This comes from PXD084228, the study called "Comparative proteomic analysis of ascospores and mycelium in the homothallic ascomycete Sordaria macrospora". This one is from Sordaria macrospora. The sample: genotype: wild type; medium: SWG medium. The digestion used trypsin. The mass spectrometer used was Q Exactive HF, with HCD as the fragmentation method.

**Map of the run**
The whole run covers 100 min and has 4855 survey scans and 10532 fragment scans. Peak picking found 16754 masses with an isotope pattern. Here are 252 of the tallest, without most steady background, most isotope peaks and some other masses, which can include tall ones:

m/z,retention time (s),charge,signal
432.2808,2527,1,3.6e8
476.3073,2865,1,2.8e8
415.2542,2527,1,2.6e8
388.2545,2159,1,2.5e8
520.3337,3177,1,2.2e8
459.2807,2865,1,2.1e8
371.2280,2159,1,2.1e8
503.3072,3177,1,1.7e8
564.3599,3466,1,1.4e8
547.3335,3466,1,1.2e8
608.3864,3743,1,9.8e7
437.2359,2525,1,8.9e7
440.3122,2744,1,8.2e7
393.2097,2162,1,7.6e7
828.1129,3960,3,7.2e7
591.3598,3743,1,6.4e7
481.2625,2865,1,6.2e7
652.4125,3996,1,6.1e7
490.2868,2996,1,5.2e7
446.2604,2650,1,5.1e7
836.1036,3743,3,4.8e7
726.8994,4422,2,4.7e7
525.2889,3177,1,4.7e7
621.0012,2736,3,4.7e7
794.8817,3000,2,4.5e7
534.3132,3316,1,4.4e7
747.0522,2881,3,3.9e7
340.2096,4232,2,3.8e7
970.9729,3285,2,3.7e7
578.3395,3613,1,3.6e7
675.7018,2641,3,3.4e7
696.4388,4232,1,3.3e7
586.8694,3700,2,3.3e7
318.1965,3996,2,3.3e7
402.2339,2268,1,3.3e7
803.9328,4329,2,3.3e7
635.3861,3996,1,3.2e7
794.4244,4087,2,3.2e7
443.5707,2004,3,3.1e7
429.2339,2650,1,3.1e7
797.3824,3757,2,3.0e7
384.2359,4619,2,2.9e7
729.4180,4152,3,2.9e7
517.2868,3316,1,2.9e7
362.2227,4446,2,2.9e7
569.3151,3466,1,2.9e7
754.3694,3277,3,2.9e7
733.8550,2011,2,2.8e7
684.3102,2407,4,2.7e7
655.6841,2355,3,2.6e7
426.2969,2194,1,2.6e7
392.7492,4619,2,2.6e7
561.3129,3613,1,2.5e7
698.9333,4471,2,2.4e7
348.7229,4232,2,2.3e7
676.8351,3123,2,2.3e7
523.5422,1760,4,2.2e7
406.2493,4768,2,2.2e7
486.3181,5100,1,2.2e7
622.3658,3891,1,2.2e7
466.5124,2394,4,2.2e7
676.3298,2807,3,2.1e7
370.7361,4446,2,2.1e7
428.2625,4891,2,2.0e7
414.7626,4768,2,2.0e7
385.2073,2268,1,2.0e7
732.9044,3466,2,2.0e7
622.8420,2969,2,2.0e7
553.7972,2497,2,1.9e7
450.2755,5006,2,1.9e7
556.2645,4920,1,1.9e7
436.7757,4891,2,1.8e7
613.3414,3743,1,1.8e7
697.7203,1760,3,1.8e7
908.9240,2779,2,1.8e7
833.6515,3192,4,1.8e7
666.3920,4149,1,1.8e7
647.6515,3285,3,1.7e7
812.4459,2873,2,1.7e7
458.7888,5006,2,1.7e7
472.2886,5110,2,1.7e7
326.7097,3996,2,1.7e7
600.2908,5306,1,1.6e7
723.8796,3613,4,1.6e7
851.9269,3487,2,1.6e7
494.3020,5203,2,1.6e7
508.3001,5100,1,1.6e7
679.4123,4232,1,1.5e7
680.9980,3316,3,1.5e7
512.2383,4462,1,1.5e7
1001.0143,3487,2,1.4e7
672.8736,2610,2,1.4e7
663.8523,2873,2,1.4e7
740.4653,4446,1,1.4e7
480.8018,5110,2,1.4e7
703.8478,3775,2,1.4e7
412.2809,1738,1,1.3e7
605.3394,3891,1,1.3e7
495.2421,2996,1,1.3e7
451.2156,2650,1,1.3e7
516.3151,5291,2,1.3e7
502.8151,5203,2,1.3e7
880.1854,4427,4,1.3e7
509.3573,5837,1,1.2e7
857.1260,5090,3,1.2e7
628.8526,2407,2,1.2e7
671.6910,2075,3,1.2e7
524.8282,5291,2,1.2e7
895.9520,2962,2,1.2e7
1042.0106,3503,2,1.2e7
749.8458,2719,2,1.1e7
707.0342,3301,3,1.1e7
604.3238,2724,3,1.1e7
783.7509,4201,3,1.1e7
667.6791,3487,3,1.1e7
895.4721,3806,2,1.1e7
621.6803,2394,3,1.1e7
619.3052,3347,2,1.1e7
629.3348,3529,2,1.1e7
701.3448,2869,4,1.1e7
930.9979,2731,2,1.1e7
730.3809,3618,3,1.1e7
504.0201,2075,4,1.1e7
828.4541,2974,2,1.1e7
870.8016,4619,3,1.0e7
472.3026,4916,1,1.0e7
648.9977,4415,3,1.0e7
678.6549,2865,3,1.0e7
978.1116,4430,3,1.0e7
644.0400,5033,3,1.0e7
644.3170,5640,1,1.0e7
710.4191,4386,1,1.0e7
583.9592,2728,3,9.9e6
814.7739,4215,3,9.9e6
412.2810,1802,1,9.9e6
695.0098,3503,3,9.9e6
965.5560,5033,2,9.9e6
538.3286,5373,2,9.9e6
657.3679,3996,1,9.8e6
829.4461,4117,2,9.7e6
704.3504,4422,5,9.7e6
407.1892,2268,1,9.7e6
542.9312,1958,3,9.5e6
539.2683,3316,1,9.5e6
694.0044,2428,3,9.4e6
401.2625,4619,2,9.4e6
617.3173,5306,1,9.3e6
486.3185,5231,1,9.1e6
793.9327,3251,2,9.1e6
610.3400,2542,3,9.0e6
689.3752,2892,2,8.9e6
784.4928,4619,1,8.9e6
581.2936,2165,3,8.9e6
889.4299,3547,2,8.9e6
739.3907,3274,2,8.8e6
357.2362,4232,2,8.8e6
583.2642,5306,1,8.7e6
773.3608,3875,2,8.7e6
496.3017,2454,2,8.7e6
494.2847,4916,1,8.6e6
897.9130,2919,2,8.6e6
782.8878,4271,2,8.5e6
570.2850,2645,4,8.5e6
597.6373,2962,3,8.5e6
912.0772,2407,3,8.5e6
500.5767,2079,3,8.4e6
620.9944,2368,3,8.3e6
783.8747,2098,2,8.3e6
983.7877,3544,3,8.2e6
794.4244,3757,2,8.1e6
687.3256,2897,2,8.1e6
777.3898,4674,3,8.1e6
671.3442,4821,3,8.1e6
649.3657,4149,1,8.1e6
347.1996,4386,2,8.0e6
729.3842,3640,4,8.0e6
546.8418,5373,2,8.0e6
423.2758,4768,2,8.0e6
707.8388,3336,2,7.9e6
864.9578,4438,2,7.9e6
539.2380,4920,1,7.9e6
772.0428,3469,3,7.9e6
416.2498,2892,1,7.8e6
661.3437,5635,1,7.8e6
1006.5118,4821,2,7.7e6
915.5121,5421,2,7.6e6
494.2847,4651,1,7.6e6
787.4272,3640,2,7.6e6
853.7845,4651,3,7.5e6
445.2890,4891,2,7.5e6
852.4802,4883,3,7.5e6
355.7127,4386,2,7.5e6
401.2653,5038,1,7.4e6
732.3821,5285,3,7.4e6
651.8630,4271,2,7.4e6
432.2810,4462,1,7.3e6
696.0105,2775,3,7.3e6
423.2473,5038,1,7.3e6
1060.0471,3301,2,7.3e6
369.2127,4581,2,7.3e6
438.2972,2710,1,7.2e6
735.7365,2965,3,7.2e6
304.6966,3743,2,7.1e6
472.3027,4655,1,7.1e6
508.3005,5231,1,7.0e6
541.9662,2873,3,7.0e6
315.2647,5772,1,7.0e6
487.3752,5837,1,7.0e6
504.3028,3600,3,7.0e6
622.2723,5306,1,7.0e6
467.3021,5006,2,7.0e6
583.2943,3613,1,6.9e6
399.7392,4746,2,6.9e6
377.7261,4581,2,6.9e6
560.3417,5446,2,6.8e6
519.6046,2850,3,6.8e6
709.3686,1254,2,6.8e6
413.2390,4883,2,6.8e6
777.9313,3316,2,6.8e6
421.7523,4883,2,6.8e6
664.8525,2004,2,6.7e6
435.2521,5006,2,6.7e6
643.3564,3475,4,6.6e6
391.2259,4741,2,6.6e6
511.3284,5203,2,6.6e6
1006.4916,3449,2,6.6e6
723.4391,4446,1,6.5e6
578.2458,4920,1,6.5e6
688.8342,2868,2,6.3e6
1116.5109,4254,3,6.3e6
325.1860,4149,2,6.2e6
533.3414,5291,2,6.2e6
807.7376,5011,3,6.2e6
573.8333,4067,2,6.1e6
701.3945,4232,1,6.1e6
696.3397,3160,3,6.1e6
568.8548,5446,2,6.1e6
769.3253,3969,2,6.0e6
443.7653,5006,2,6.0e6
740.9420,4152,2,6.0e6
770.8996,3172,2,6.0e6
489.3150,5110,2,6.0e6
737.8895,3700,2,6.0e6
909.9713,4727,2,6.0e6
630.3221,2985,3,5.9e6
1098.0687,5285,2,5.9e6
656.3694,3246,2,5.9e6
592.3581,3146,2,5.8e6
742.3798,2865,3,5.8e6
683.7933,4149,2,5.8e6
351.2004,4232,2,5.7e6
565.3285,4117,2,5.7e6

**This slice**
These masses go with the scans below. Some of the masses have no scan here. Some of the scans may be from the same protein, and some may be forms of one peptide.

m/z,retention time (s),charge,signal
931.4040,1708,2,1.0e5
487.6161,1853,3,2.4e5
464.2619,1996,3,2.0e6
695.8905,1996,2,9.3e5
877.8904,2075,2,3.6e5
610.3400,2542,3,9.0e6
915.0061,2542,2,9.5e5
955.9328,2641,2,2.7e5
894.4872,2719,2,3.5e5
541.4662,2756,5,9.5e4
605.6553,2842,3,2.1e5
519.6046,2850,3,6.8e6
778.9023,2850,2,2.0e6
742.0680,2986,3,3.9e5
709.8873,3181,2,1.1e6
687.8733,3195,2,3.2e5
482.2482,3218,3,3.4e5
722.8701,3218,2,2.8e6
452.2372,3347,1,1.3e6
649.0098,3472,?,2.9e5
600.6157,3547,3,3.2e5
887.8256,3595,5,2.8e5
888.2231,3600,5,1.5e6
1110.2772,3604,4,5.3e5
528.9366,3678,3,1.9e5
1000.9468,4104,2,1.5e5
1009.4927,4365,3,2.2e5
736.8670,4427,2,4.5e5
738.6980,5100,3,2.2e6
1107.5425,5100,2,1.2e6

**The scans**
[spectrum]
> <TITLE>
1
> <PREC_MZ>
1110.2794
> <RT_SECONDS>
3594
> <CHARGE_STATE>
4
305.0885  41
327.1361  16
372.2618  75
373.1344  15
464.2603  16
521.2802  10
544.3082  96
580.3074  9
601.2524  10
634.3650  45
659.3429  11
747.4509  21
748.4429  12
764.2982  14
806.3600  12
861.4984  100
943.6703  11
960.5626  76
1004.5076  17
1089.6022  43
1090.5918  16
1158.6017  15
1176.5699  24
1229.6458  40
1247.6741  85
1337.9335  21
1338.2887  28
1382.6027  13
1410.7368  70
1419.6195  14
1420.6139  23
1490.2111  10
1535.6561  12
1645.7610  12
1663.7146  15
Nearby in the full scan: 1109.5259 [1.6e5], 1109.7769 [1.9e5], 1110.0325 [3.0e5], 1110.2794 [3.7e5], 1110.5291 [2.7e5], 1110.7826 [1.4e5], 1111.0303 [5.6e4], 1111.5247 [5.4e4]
Best hit: VNIHGILNVESAYYVEDQEVEEEIKDEN(deam)GDVVM(ox)DGDKPK with an M+2 precursor (confidence 90%)
Source protein: Heat shock protein Hsp88 (SMACR_01721, A0A8S8ZYJ1)
Fragment ions: {"372.2618": "y3 +KPK", "544.3082": "y5 +GD", "659.3429": "y6 +D", "806.3600": "y7 +M(ox)", "1004.5076": "y9 +VV", "1176.5699": "y11 +GD", "1420.6139": "y13 +EN(deam)", "1535.6561": "y14 +D", "1382.6027": "y24 2+", "464.2603": "b4", "521.2802": "b5 +G", "634.3650": "b6 +I", "747.4509": "b7 +L", "861.4984": "b8 +N", "960.5626": "b9 +V", "1089.6022": "b10 +E", "1247.6741": "b12 +SA", "1410.7368": "b13 +Y", "1645.7610": "y15-H2O", "580.3074": "b11-NH3 2+", "1229.6458": "b12-H2O", "327.1361": "int. YY", "373.1344": "int. EDQ"}

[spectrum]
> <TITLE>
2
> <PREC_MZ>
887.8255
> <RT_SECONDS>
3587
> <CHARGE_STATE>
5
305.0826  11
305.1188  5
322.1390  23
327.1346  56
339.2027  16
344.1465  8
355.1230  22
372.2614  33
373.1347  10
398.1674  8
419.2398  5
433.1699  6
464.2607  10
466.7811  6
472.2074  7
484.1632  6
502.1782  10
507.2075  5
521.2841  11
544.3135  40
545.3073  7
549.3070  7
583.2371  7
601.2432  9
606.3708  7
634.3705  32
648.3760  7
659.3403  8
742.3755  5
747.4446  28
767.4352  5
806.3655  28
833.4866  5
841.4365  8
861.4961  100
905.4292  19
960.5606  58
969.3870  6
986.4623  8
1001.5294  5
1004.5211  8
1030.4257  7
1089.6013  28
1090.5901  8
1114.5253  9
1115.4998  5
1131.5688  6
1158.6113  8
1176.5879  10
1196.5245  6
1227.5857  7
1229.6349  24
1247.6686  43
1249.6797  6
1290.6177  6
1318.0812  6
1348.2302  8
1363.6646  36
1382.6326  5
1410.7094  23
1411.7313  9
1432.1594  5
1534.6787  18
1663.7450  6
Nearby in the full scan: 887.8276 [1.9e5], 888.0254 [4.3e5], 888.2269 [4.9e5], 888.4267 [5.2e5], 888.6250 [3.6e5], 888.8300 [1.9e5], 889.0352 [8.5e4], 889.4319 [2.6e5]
Best hit: VNIHGILNVESAYYVEDQEVEEEIKDENGDVVM(ox)DGDKPK (confidence 90%)
Source protein: Heat shock protein Hsp88 (SMACR_01721, A0A8S8ZYJ1)
Fragment ions: {"372.2614": "y3 +KPK", "544.3135": "y5 +GD", "659.3403": "y6 +D", "806.3655": "y7 +M(ox)", "905.4292": "y8 +V", "1004.5211": "y9 +V", "1290.6177": "y12 +NGD", "1534.6787": "y14 +DE", "464.2607": "b4", "521.2841": "b5 +G", "634.3705": "b6 +I", "747.4446": "b7 +L", "861.4961": "b8 +N", "960.5606": "b9 +V", "1089.6013": "b10 +E", "545.3073": "b10 2+", "1247.6686": "b12 +SA", "742.3755": "y7-CH4SO", "1158.6113": "b11-H2O", "606.3708": "a6", "322.1390": "int. SAY", "327.1346": "int. YY", "344.1465": "int. VED", "355.1230": "int. EDQ-H2O", "373.1347": "int. EDQ", "472.2074": "int. VEDQ", "502.1782": "int. EDQE", "507.2075": "int. YVED"}

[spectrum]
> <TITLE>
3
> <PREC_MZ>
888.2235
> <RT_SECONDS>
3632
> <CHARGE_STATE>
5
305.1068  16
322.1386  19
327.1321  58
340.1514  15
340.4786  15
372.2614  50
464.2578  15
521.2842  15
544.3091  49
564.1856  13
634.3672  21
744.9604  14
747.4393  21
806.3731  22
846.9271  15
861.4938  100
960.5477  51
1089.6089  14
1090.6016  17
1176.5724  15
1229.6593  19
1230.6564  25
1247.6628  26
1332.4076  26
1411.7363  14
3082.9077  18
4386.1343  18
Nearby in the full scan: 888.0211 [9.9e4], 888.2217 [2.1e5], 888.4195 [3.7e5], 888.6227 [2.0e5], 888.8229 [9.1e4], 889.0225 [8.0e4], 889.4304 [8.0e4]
Best hit: VNIHGILNVESAYYVEDQEVEEEIKDEN(deam)GDVVM(ox)DGDKPK with an M+1 precursor (confidence 60%) or VNIHGILNVESAYYVEDQEVEEEIKDENGDVVM(ox)DGDKPK with an M+2 precursor (confidence 30%)
Source protein: Heat shock protein Hsp88 (SMACR_01721, A0A8S8ZYJ1)
Fragment ions for the leading candidate: {"372.2614": "y3 +KPK", "544.3091": "y5 +GD", "806.3731": "y7 +M(ox)D", "1176.5724": "y11", "464.2578": "b4", "521.2842": "b5 +G", "634.3672": "b6 +I", "747.4393": "b7 +L", "861.4938": "b8 +N", "960.5477": "b9 +V", "1089.6089": "b10 +E", "1247.6628": "b12 +SA", "1229.6593": "b12-H2O", "1230.6564": "b12-NH3", "322.1386": "int. SAY", "327.1321": "int. YY"}

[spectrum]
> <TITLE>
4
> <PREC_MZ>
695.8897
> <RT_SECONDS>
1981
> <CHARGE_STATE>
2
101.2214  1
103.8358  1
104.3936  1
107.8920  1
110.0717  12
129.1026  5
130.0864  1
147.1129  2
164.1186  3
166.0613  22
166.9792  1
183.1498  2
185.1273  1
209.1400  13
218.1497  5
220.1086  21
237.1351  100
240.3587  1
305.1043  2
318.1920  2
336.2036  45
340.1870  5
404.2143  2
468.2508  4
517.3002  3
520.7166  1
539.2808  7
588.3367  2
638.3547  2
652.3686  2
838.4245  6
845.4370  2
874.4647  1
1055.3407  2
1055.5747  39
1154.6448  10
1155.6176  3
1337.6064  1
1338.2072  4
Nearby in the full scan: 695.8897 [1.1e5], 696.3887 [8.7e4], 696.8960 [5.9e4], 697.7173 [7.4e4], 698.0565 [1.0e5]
Best hit: VHVPLEQALADAK (confidence 99%)
Source protein: Heat shock protein Hsp88 (SMACR_01721, A0A8S8ZYJ1)
Fragment ions: {"147.1129": "y1 +K", "218.1497": "y2 +A", "404.2143": "y4 +AD", "517.3002": "y5 +L", "588.3367": "y6 +A", "845.4370": "y8 +EQ", "1055.5747": "y10 +PL", "1154.6448": "y11 +V", "237.1351": "b2 +VH", "336.2036": "b3 +V", "129.1026": "y1-H2O", "130.0864": "y1-NH3", "318.1920": "b3-H2O", "1155.6176": "b11-H2O", "209.1400": "a2", "185.1273": "int. AL", "340.1870": "int. PLE", "539.2808": "int. PLEQA", "652.3686": "int. PLEQAL", "110.0717": "imm(H)"}

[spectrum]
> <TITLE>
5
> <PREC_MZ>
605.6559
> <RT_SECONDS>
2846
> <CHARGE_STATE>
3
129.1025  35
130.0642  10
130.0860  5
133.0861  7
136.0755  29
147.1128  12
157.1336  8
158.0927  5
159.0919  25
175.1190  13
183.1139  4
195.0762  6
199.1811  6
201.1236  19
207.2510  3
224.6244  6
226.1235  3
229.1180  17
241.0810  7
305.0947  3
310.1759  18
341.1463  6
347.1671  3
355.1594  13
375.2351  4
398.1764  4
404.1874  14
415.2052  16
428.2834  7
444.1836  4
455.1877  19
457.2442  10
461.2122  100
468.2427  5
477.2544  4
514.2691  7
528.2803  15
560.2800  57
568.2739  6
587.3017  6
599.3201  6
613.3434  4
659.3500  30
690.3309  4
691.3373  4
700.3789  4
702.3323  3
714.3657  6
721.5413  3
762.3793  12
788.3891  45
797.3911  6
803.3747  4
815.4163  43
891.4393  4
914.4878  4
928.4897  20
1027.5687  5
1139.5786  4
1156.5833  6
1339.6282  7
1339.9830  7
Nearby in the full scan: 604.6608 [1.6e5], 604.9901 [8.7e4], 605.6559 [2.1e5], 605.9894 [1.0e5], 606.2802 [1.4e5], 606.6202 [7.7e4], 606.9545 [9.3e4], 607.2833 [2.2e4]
Best hit: LTKEDIDIVEVVGGGS(fo)R (confidence 85%)
Source protein: Heat shock protein Hsp88 (SMACR_01721, A0A8S8ZYJ1)
Fragment ions: {"175.1190": "y1 +R", "347.1671": "y3 +GS(fo)", "404.1874": "y4 +G", "461.2122": "y5 +G", "560.2800": "y6 +V", "659.3500": "y7 +V", "788.3891": "y8 +E", "587.3017": "b5", "700.3789": "b6 +I", "815.4163": "b7 +D", "928.4897": "b8 +I", "1027.5687": "b9 +V", "158.0927": "y1-NH3", "444.1836": "y5-NH3", "797.3911": "b7-H2O", "1139.5786": "b10-NH3", "201.1236": "int. DI-CO", "229.1180": "int. DI"}

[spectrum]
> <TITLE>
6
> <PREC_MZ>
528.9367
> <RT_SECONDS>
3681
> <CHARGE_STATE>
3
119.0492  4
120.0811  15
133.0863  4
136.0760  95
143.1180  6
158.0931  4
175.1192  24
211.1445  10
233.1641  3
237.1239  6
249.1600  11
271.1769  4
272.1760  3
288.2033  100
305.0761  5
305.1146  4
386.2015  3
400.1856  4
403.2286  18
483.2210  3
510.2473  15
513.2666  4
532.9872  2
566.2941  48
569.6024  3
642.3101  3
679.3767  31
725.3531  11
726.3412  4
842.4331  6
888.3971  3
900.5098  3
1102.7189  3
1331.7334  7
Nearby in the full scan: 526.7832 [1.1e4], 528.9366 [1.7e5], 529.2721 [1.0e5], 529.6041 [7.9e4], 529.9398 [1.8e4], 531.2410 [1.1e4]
Best hit: (fo)-KNELETYIYDLR (confidence 90%)
Source protein: Heat shock protein Hsp88 (SMACR_01721, A0A8S8ZYJ1)
Fragment ions: {"175.1192": "y1 +R", "288.2033": "y2 +L", "403.2286": "y3 +D", "566.2941": "y4 +Y", "679.3767": "y5 +I", "842.4331": "y6 +Y", "136.0760": "b2 2+ +(fo)-KN", "400.1856": "b3 +E", "513.2666": "b4 +L", "642.3101": "b5 +E", "158.0931": "y1-NH3", "271.1769": "y2-NH3", "386.2015": "y3-NH3", "725.3531": "b6-H2O"}

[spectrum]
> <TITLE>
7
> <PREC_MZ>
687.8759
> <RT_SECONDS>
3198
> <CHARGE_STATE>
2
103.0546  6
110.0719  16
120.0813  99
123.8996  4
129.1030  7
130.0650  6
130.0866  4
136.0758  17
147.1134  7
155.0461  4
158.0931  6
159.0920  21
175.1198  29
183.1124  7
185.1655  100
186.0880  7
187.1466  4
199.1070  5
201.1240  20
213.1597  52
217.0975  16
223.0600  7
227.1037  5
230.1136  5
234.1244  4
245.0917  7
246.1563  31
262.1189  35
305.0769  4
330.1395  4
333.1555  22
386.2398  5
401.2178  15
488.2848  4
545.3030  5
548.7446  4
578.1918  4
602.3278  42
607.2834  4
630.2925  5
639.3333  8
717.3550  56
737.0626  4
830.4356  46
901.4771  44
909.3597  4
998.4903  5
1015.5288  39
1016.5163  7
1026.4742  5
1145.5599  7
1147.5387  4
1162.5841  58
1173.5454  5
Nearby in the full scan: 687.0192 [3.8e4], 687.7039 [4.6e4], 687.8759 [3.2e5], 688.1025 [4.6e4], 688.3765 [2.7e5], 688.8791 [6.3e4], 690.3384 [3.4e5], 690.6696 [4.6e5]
Best hit: IVFNALDNLEAR (confidence 99%)
Source protein: Ubiquitin-activating enzyme E1-like (SMACR_07257, A0A8S8ZMW9)
Fragment ions: {"175.1198": "y1 +R", "246.1563": "y2 +A", "488.2848": "y4 +LE", "602.3278": "y5 +N", "717.3550": "y6 +D", "830.4356": "y7 +L", "901.4771": "y8 +A", "1015.5288": "y9 +N", "1162.5841": "y10 +F", "213.1597": "b2 +IV", "545.3030": "b5 +FNA", "158.0931": "y1-NH3", "998.4903": "y9-NH3", "1145.5599": "y10-NH3", "185.1655": "a2", "186.0880": "int. NA", "234.1244": "int. FN-CO", "262.1189": "int. FN", "333.1555": "int. FNA", "120.0813": "imm(F)"}

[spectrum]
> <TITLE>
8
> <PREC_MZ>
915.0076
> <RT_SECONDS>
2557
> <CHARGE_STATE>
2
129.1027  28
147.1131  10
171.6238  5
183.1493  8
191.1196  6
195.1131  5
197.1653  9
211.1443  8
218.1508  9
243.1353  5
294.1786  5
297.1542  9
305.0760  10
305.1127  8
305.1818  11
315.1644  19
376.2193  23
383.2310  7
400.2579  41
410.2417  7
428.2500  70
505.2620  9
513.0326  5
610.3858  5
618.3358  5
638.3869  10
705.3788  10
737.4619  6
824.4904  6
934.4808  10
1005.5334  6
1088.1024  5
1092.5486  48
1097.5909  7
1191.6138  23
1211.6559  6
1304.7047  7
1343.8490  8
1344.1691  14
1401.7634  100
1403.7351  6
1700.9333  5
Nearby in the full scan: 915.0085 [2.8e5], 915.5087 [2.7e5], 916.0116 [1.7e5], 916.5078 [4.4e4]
Best hit: KGELPIVSATQSLEASAK (confidence 99%)
Source protein: Heat shock protein Hsp88 (SMACR_01721, A0A8S8ZYJ1)
Fragment ions: {"147.1131": "y1 +K", "218.1508": "y2 +A", "305.1818": "y3 +S", "376.2193": "y4 +A", "505.2620": "y5 +E", "618.3358": "y6 +L", "705.3788": "y7 +S", "934.4808": "y9 +TQ", "1005.5334": "y10 +A", "1092.5486": "y11 +S", "1191.6138": "y12 +V", "1304.7047": "y13 +I", "1401.7634": "y14 +P", "1700.9333": "y17 +GEL", "315.1644": "b3 +KGE", "428.2500": "b4 +L", "638.3869": "b6 +PI", "737.4619": "b7 +V", "824.4904": "b8 +S", "1211.6559": "b12", "129.1027": "y1-H2O", "297.1542": "b3-H2O", "410.2417": "b4-H2O", "400.2579": "a4", "183.1493": "int. LP-CO", "211.1443": "int. LP", "243.1353": "int. EL"}

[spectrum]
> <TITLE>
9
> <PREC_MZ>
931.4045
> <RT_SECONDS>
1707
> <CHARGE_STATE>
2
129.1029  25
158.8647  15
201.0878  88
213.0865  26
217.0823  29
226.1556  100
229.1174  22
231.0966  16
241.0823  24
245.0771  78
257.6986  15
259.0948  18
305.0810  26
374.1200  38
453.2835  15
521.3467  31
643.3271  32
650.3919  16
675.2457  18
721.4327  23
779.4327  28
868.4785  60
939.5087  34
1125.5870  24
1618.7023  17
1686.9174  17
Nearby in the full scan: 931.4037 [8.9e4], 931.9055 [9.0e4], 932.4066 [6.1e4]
Best hit: DEEM(ox)TDADAPKPVVEEA (confidence 90%)
Source protein: Heat shock protein Hsp88 (SMACR_01721, A0A8S8ZYJ1)
Fragment ions: {"643.3271": "y6", "868.4785": "y8 +PK", "939.5087": "y9 +A", "1125.5870": "y11 +AD", "245.0771": "b2 +DE", "374.1200": "b3 +E", "201.0878": "y2-H2O", "217.0823": "a2", "226.1556": "int. PK", "229.1174": "int. VE", "231.0966": "int. EE-CO", "241.0823": "int. EE-H2O", "259.0948": "int. EE", "521.3467": "int. PKPVV", "650.3919": "int. PKPVVE"}

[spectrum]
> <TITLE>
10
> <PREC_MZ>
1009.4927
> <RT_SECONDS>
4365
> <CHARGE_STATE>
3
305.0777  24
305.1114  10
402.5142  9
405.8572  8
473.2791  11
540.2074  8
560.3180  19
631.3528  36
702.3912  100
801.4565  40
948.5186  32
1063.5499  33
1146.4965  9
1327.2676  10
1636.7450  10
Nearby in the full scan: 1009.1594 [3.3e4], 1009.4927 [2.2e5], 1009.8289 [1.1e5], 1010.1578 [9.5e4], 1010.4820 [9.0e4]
Best hit: NAGQDAIITFDKDDEDTLDFVAASANIR with an M+1 precursor (confidence 80%) or N(deam)AGQDAIITFDKDDEDTLDFVAASANIR (confidence 5%)
Source protein: Ubiquitin-activating enzyme E1-like (SMACR_07257, A0A8S8ZMW9)
Fragment ions for the leading candidate: {"473.2791": "y4", "560.3180": "y5 +S", "631.3528": "y6 +A", "702.3912": "y7 +A", "801.4565": "y8 +V", "948.5186": "y9 +F", "1063.5499": "y10 +D", "540.2074": "b6-NH3"}

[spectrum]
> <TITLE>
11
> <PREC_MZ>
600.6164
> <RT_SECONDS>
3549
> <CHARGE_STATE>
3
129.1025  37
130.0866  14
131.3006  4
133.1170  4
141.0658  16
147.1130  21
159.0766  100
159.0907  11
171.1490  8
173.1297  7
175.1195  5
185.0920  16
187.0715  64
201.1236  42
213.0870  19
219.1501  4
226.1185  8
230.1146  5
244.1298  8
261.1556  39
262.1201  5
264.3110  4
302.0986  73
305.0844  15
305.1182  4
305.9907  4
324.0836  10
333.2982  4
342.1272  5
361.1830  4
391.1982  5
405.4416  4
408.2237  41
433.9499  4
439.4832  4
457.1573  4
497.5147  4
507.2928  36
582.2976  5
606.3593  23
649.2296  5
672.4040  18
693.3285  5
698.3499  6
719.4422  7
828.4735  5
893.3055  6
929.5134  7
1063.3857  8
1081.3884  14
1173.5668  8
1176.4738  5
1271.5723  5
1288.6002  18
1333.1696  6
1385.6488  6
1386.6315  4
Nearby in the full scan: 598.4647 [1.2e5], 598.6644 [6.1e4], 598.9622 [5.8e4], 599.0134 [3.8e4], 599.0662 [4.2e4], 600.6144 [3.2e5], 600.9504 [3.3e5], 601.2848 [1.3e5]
Best hit: DADIPDEDTSLVVFNK + a sodium ion in place of a proton (+21.982 Da) (site open) (confidence 90%)
Source protein: Heat shock protein Hsp88 (SMACR_01721, A0A8S8ZYJ1)
Fragment ions: {"147.1130": "y1 +K", "261.1556": "y2 +N", "408.2237": "y3 +F", "507.2928": "y4 +V", "606.3593": "y5 +V", "719.4422": "y6 +L", "1173.5668": "y10", "1288.6002": "y11 +D", "1385.6488": "y12 +P", "693.3285": "y12 2+", "187.0715": "b2 +DA", "302.0986": "b3 +D", "893.3055": "b8", "1081.3884": "b10 +TS", "129.1025": "y1-H2O", "130.0866": "y1-NH3", "244.1298": "y2-NH3", "391.1982": "y3-NH3", "1271.5723": "y11-NH3", "1063.3857": "b10-H2O", "1176.4738": "b11-H2O", "159.0766": "a2", "173.1297": "int. SL-CO", "185.0920": "int. PD-CO", "201.1236": "int. SL", "213.0870": "int. PD", "262.1201": "int. FN", "361.1830": "int. VFN"}

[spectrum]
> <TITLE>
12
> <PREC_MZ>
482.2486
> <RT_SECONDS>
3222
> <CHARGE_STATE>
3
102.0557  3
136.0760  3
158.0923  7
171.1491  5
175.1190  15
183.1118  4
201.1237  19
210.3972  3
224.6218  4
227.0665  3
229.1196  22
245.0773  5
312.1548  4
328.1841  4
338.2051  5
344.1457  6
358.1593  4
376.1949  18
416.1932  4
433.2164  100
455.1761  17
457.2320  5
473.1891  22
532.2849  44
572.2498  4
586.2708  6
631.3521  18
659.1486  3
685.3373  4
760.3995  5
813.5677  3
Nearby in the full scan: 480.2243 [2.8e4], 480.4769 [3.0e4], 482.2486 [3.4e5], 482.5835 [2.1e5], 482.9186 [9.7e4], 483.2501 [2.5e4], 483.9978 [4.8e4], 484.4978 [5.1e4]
Best hit: EDIDIVEVVGGGSR (confidence 99%)
Source protein: Heat shock protein Hsp88 (SMACR_01721, A0A8S8ZYJ1)
Fragment ions: {"175.1190": "y1 +R", "376.1949": "y4 +GGS", "433.2164": "y5 +G", "532.2849": "y6 +V", "631.3521": "y7 +V", "760.3995": "y8 +E", "245.0773": "b2 +ED", "358.1593": "b3 +I", "473.1891": "b4 +D", "586.2708": "b5 +I", "685.3373": "b6 +V", "158.0923": "y1-NH3", "416.1932": "y5-NH3", "227.0665": "b2-H2O", "455.1761": "b4-H2O", "102.0557": "a1", "201.1237": "int. DI-CO", "229.1196": "int. DI", "344.1457": "int. DID", "457.2320": "int. DIDI"}

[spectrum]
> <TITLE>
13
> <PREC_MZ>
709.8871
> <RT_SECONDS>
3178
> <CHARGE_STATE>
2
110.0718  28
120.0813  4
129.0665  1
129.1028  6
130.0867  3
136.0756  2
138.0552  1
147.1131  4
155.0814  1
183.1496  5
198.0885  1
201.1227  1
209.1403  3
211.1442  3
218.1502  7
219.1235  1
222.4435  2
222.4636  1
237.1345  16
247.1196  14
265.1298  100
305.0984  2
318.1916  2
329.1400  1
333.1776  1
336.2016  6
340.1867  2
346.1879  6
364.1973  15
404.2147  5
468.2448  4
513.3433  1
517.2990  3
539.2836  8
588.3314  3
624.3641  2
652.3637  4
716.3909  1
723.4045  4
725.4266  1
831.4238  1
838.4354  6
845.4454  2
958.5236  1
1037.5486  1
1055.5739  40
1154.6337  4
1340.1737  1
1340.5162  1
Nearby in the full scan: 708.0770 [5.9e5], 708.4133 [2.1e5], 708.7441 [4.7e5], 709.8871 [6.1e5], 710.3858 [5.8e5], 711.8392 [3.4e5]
Relative to scan 4, the neutral mass is about 27.99 Da heavier. Shared peaks include scan 4's y1, y2, y4, y5, y6, y8, y10 and y11. Moved by the same mass: scan 4's b2 to 265.1298, b3 to 364.1973.
Best hit: (fo)-VHVPLEQALADAK (confidence 85%)
Source protein: Heat shock protein Hsp88 (SMACR_01721, A0A8S8ZYJ1)
Fragment ions: {"147.1131": "y1 +K", "218.1502": "y2 +A", "333.1776": "y3 +D", "404.2147": "y4 +A", "517.2990": "y5 +L", "588.3314": "y6 +A", "716.3909": "y7 +Q", "845.4454": "y8 +E", "958.5236": "y9 +L", "1055.5739": "y10 +P", "1154.6337": "y11 +V", "265.1298": "b2 +(fo)-VH", "364.1973": "b3 +V", "129.1028": "y1-H2O", "130.0867": "y1-NH3", "201.1227": "y2-NH3", "247.1196": "b2-H2O", "346.1879": "b3-H2O", "237.1345": "a2", "336.2016": "a3", "183.1496": "int. PL-CO", "211.1442": "int. PL", "340.1867": "int. PLE", "468.2448": "int. PLEQ", "539.2836": "int. PLEQA", "652.3637": "int. PLEQAL", "110.0718": "imm(H)"}

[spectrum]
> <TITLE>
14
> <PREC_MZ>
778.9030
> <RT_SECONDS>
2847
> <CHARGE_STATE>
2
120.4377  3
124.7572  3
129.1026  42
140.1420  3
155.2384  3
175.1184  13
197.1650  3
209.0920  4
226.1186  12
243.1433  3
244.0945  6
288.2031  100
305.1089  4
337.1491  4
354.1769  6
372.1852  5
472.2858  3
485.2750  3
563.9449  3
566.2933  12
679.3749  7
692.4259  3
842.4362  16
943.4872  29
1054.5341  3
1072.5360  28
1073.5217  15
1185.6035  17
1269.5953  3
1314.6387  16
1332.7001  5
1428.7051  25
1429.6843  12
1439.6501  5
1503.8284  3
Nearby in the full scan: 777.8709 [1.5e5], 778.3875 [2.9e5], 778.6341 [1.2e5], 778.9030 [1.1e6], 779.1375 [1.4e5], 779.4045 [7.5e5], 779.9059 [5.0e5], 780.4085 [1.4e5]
Relative to scan 6, this peptide measures about 28.00 Da lighter. Recurring here: scan 6's y1, y2, y4, y5 and y6. Shifted by that mass: scan 6's b3 to 372.1852, b4 to 485.2750.
Best hit: KNELETYIYDLR (confidence 99%)
Source protein: Heat shock protein Hsp88 (SMACR_01721, A0A8S8ZYJ1)
Fragment ions: {"175.1184": "y1 +R", "288.2031": "y2 +L", "566.2933": "y4 +YD", "679.3749": "y5 +I", "842.4362": "y6 +Y", "943.4872": "y7 +T", "1072.5360": "y8 +E", "1185.6035": "y9 +L", "1314.6387": "y10 +E", "1428.7051": "y11 +N", "243.1433": "b2 +KN", "372.1852": "b3 +E", "485.2750": "b4 +L", "1269.5953": "b10", "1054.5341": "y8-H2O", "226.1186": "b2-NH3", "354.1769": "b3-H2O"}

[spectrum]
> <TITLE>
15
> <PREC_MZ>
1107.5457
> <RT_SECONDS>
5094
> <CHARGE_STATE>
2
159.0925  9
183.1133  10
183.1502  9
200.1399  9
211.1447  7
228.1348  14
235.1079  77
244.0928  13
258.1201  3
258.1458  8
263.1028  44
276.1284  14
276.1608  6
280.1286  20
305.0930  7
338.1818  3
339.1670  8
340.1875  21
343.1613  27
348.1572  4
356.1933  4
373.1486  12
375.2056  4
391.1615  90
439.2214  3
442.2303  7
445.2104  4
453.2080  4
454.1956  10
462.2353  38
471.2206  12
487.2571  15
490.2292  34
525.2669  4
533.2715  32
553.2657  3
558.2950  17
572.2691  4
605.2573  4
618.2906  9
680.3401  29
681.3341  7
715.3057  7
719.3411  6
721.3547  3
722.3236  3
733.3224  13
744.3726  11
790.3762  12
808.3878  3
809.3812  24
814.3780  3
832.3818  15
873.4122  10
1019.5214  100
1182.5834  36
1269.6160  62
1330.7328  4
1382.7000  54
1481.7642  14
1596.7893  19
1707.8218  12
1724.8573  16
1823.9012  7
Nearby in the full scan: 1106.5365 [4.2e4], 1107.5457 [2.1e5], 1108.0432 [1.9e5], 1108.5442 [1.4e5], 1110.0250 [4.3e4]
Best hit: DFQVQDVISYPIEFAWEK (confidence 99%)
Source protein: Heat shock protein Hsp88 (SMACR_01721, A0A8S8ZYJ1)
Fragment ions: {"462.2353": "y3 +WEK", "533.2715": "y4 +A", "680.3401": "y5 +F", "809.3812": "y6 +E", "1019.5214": "y8 +PI", "1182.5834": "y9 +Y", "1269.6160": "y10 +S", "1382.7000": "y11 +I", "1481.7642": "y12 +V", "1596.7893": "y13 +D", "1724.8573": "y14 +Q", "263.1028": "b2 +DF", "391.1615": "b3 +Q", "490.2292": "b4 +V", "618.2906": "b5 +Q", "733.3224": "b6 +D", "832.3818": "b7 +V", "258.1458": "y2-H2O", "445.2104": "y3-NH3", "1707.8218": "y14-NH3", "373.1486": "b3-H2O", "715.3057": "b6-H2O", "814.3780": "b7-H2O", "235.1079": "a2", "183.1502": "int. PI-CO", "200.1399": "int. QV-CO", "211.1447": "int. PI", "228.1348": "int. QV", "244.0928": "int. QD", "340.1875": "int. PIE", "343.1613": "int. VQD", "348.1572": "int. SYP", "356.1933": "int. QVQ", "375.2056": "int. FQV", "442.2303": "int. VQDV", "471.2206": "int. QVQD", "487.2571": "int. PIEF", "558.2950": "int. PIEFA", "744.3726": "int. PIEFAW", "159.0925": "imm(W)"}

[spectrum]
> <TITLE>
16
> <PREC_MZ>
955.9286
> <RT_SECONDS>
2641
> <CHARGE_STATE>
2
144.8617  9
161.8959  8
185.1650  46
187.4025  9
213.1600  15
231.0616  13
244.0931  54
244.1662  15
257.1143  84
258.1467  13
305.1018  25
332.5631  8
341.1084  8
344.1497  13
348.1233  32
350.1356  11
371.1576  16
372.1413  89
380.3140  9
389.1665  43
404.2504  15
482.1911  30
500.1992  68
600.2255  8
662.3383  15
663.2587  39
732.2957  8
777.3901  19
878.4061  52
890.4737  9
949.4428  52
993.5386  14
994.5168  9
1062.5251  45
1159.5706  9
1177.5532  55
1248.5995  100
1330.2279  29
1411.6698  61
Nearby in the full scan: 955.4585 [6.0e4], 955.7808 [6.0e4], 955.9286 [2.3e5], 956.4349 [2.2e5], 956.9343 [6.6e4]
Best hit: (fo)-LDDQYADLASEEEKEK (confidence 90%)
Source protein: Heat shock protein Hsp88 (SMACR_01721, A0A8S8ZYJ1)
Fragment ions: {"404.2504": "y3 +KEK", "662.3383": "y5 +EE", "878.4061": "y7 +SE", "949.4428": "y8 +A", "1062.5251": "y9 +L", "1177.5532": "y10 +D", "1248.5995": "y11 +A", "1411.6698": "y12 +Y", "257.1143": "b2 +(fo)-LD", "372.1413": "b3 +D", "500.1992": "b4 +Q", "663.2587": "b5 +Y", "258.1467": "y2-H2O", "1159.5706": "y10-H2O", "482.1911": "b4-H2O", "344.1497": "a3", "231.0616": "int. DD", "244.0931": "int. DQ", "350.1356": "int. YAD"}

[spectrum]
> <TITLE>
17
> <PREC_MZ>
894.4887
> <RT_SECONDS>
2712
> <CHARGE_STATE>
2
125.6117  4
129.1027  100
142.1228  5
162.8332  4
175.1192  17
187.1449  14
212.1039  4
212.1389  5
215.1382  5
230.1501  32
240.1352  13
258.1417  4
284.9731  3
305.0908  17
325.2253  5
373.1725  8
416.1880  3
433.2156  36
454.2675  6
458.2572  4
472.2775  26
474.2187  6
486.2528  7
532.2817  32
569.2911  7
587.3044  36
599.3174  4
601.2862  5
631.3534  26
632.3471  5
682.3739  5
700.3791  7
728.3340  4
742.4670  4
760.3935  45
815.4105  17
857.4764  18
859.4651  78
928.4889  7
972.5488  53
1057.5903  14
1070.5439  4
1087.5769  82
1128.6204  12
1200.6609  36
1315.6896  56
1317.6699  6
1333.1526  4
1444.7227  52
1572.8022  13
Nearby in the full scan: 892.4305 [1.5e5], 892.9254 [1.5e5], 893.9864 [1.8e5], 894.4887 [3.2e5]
Best hit: LTKEDIDIVEVVGGGSR with an M+1 precursor (confidence 99%)
Source protein: Heat shock protein Hsp88 (SMACR_01721, A0A8S8ZYJ1)
Fragment ions: {"175.1192": "y1 +R", "433.2156": "y5", "532.2817": "y6 +V", "631.3534": "y7 +V", "760.3935": "y8 +E", "859.4651": "y9 +V", "972.5488": "y10 +I", "1087.5769": "y11 +D", "1200.6609": "y12 +I", "1315.6896": "y13 +D", "1444.7227": "y14 +E", "215.1382": "b2 +LT", "472.2775": "b4 +KE", "587.3044": "b5 +D", "700.3791": "b6 +I", "815.4105": "b7 +D", "928.4889": "b8 +I", "416.1880": "y5-NH3", "1070.5439": "y11-NH3", "325.2253": "b3-H2O", "454.2675": "b4-H2O", "569.2911": "b5-H2O", "682.3739": "b6-H2O", "187.1449": "a2", "212.1389": "int. TK-H2O", "230.1501": "int. TK", "373.1725": "int. KED", "474.2187": "int. TKED", "486.2528": "int. KEDI"}

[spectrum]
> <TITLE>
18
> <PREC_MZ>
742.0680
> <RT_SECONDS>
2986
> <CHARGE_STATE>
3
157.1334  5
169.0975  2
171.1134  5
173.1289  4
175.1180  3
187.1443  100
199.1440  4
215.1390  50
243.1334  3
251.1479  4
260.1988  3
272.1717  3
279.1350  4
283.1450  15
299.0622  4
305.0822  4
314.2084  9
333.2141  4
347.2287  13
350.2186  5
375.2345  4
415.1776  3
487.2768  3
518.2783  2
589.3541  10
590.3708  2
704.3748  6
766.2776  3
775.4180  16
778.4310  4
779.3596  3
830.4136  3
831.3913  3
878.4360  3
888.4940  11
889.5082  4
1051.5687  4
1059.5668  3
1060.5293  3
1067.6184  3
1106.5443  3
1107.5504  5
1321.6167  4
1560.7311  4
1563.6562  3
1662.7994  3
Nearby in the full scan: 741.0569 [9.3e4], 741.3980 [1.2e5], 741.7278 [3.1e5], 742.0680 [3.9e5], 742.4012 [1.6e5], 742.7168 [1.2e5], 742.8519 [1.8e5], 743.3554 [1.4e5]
Best hit: no reliable match

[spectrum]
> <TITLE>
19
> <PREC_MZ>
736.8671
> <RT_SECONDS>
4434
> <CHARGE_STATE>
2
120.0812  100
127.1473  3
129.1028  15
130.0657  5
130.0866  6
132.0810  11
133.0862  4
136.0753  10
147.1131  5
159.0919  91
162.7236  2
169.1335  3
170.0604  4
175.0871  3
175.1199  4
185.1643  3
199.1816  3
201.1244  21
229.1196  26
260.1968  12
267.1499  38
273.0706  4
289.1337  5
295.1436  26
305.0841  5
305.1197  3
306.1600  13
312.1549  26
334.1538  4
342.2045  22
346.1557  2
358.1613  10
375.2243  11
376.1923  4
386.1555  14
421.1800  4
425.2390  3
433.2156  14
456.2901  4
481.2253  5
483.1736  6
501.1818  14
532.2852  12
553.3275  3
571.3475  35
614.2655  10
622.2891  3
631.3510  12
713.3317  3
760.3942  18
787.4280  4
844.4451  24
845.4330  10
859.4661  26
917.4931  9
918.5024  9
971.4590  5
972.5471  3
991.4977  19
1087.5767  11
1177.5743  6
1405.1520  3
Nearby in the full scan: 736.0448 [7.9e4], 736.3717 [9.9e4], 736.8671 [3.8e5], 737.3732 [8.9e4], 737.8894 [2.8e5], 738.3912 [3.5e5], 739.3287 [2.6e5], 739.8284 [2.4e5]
Relative to scan 12, this peptide measures about 28.00 Da heavier. Recurring here: scan 12's y1, y4, y5, y6, y7 and y8. Moved by the same mass: that scan's b2 to 273.0706, b3 to 386.1555, b4 to 501.1818, b5 to 614.2655, b6 to 713.3317.
Best hit: (fo)-EDIDIVEVVGGGSR (confidence 90%)
Source protein: Heat shock protein Hsp88 (SMACR_01721, A0A8S8ZYJ1)
Fragment ions: {"175.1199": "y1 +R", "376.1923": "y4 +GGS", "433.2156": "y5 +G", "532.2852": "y6 +V", "631.3510": "y7 +V", "760.3942": "y8 +E", "859.4661": "y9 +V", "972.5471": "y10 +I", "1087.5767": "y11 +D", "273.0706": "b2 +(fo)-ED", "386.1555": "b3 +I", "501.1818": "b4 +D", "614.2655": "b5 +I", "713.3317": "b6 +V", "483.1736": "b4-H2O", "358.1613": "a3", "342.2045": "int. IDI"}

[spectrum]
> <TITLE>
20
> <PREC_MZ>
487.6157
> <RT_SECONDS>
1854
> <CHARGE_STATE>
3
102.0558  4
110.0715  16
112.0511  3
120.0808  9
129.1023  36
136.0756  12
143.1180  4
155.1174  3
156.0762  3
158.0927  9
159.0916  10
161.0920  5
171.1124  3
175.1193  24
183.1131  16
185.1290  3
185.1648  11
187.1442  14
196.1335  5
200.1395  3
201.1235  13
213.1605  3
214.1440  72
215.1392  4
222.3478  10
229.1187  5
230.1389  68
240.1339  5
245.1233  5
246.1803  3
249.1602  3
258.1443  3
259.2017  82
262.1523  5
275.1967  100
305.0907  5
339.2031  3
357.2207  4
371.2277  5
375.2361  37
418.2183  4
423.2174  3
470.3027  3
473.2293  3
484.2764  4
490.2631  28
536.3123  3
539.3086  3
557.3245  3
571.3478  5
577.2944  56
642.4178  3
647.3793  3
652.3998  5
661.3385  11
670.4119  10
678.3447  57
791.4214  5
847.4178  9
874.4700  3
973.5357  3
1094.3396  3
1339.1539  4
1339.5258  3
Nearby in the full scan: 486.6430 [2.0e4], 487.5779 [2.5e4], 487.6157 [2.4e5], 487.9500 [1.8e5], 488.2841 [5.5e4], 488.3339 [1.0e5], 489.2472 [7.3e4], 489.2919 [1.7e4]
Best hit: IKEVVTLTSDLSR (confidence 98%)
Source protein: Uncharacterized protein (SMACR_01267, A0A8S9A063)
Fragment ions: {"175.1193": "y1 +R", "262.1523": "y2 +S", "375.2361": "y3 +L", "490.2631": "y4 +D", "577.2944": "y5 +S", "678.3447": "y6 +T", "791.4214": "y7 +L", "371.2277": "b3 +IKE", "470.3027": "b4 +V", "670.4119": "b6 +VT", "158.0927": "y1-NH3", "245.1233": "y2-NH3", "357.2207": "y3-H2O", "473.2293": "y4-NH3", "874.4700": "y8-H2O", "973.5357": "y9-H2O", "652.3998": "b6-H2O", "642.4178": "a6", "102.0558": "imm(E)"}

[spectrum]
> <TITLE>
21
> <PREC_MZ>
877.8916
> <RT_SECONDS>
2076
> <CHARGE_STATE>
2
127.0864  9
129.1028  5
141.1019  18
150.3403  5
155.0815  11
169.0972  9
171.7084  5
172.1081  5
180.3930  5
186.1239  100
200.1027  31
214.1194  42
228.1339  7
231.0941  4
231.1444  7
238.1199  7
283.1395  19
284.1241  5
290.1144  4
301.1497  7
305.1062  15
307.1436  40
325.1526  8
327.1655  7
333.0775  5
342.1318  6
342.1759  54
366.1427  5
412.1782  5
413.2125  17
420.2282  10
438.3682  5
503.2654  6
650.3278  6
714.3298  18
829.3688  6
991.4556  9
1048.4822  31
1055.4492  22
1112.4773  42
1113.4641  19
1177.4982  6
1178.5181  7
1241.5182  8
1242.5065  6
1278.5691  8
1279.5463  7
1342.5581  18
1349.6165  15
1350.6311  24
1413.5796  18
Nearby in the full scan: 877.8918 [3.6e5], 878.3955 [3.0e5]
Best hit: NVQATEGPEDFM(ox)IC(cam)K (confidence 99%)
Source protein: Heat shock protein Hsp88 (SMACR_01721, A0A8S8ZYJ1)
Fragment ions: {"307.1436": "y2 +C(cam)K", "420.2282": "y3 +I", "714.3298": "y5 +FM(ox)", "829.3688": "y6 +D", "1055.4492": "y8 +PE", "1112.4773": "y9 +G", "1241.5182": "y10 +E", "1342.5581": "y11 +T", "1413.5796": "y12 +A", "214.1194": "b2 +NV", "342.1759": "b3 +Q", "413.2125": "b4 +A", "129.1028": "y1-H2O", "290.1144": "y2-NH3", "503.2654": "y4-CH4SO", "650.3278": "y5-CH4SO", "991.4556": "y8-CH4SO", "1048.4822": "y9-CH4SO", "1278.5691": "y11-CH4SO", "325.1526": "b3-NH3", "186.1239": "a2", "127.0864": "int. GP-CO", "155.0815": "int. GP", "172.1081": "int. QA-CO", "200.1027": "int. QA", "228.1339": "int. VQ", "283.1395": "int. QAT-H2O", "284.1241": "int. EGP", "301.1497": "int. QAT", "342.1318": "int. PED"}

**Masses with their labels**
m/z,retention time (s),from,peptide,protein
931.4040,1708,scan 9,DEEM(ox)TDADAPKPVVEEA,Heat shock protein Hsp88 (A0A8S8ZYJ1)
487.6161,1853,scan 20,IKEVVTLTSDLSR,Uncharacterized protein (A0A8S9A063)
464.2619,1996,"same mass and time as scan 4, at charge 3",VHVPLEQALADAK,Heat shock protein Hsp88 (A0A8S8ZYJ1)
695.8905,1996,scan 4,VHVPLEQALADAK,Heat shock protein Hsp88 (A0A8S8ZYJ1)
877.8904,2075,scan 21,NVQATEGPEDFM(ox)IC(cam)K,Heat shock protein Hsp88 (A0A8S8ZYJ1)
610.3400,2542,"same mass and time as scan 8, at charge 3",KGELPIVSATQSLEASAK,Heat shock protein Hsp88 (A0A8S8ZYJ1)
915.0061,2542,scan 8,KGELPIVSATQSLEASAK,Heat shock protein Hsp88 (A0A8S8ZYJ1)
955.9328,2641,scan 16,(fo)-LDDQYADLASEEEKEK,Heat shock protein Hsp88 (A0A8S8ZYJ1)
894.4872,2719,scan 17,LTKEDIDIVEVVGGGSR with an M+1 precursor,Heat shock protein Hsp88 (A0A8S8ZYJ1)
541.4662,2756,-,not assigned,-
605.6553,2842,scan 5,LTKEDIDIVEVVGGGS(fo)R,Heat shock protein Hsp88 (A0A8S8ZYJ1)
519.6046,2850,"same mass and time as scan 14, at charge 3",KNELETYIYDLR,Heat shock protein Hsp88 (A0A8S8ZYJ1)
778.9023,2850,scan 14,KNELETYIYDLR,Heat shock protein Hsp88 (A0A8S8ZYJ1)
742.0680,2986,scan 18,not assigned,-
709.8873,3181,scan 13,(fo)-VHVPLEQALADAK,Heat shock protein Hsp88 (A0A8S8ZYJ1)
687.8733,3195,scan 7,IVFNALDNLEAR,Ubiquitin-activating enzyme E1-like (A0A8S8ZMW9)
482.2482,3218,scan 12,EDIDIVEVVGGGSR,Heat shock protein Hsp88 (A0A8S8ZYJ1)
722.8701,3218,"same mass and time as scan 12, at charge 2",EDIDIVEVVGGGSR,Heat shock protein Hsp88 (A0A8S8ZYJ1)
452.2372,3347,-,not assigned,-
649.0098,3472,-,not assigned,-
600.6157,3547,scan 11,"DADIPDEDTSLVVFNK plus a sodium ion in place of a proton (+21.982 Da), site not determined",Heat shock protein Hsp88 (A0A8S8ZYJ1)
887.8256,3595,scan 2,VNIHGILNVESAYYVEDQEVEEEIKDENGDVVM(ox)DGDKPK,Heat shock protein Hsp88 (A0A8S8ZYJ1)
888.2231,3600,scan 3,VNIHGILNVESAYYVEDQEVEEEIKDEN(deam)GDVVM(ox)DGDKPK with an M+1 precursor (uncertain),Heat shock protein Hsp88 (A0A8S8ZYJ1)
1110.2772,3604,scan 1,VNIHGILNVESAYYVEDQEVEEEIKDEN(deam)GDVVM(ox)DGDKPK with an M+2 precursor,Heat shock protein Hsp88 (A0A8S8ZYJ1)
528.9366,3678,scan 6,(fo)-KNELETYIYDLR,Heat shock protein Hsp88 (A0A8S8ZYJ1)
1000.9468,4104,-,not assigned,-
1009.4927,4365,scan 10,NAGQDAIITFDKDDEDTLDFVAASANIR with an M+1 precursor (uncertain),Ubiquitin-activating enzyme E1-like (A0A8S8ZMW9)
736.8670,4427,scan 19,(fo)-EDIDIVEVVGGGSR,Heat shock protein Hsp88 (A0A8S8ZYJ1)
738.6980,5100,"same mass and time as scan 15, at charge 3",DFQVQDVISYPIEFAWEK,Heat shock protein Hsp88 (A0A8S8ZYJ1)
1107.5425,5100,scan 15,DFQVQDVISYPIEFAWEK,Heat shock protein Hsp88 (A0A8S8ZYJ1)

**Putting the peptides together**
- Scans 1, 2, 3, 4, 5, 6, 8, 9, 11, 12, 13, 14, 15, 16, 17, 19 and 21: 11 peptides of Heat shock protein Hsp88 (SMACR_01721, A0A8S8ZYJ1). These scans cover residues 315-344, 389-422, 467-481, 486-524, 534-551, 575-586, 589-604 and 691-707 of its 707 residues.
- Scans 7 and 10: 2 peptides of Ubiquitin-activating enzyme E1-like (SMACR_07257, A0A8S8ZMW9). These scans cover residues 143-154 and 355-382 of its 660 residues.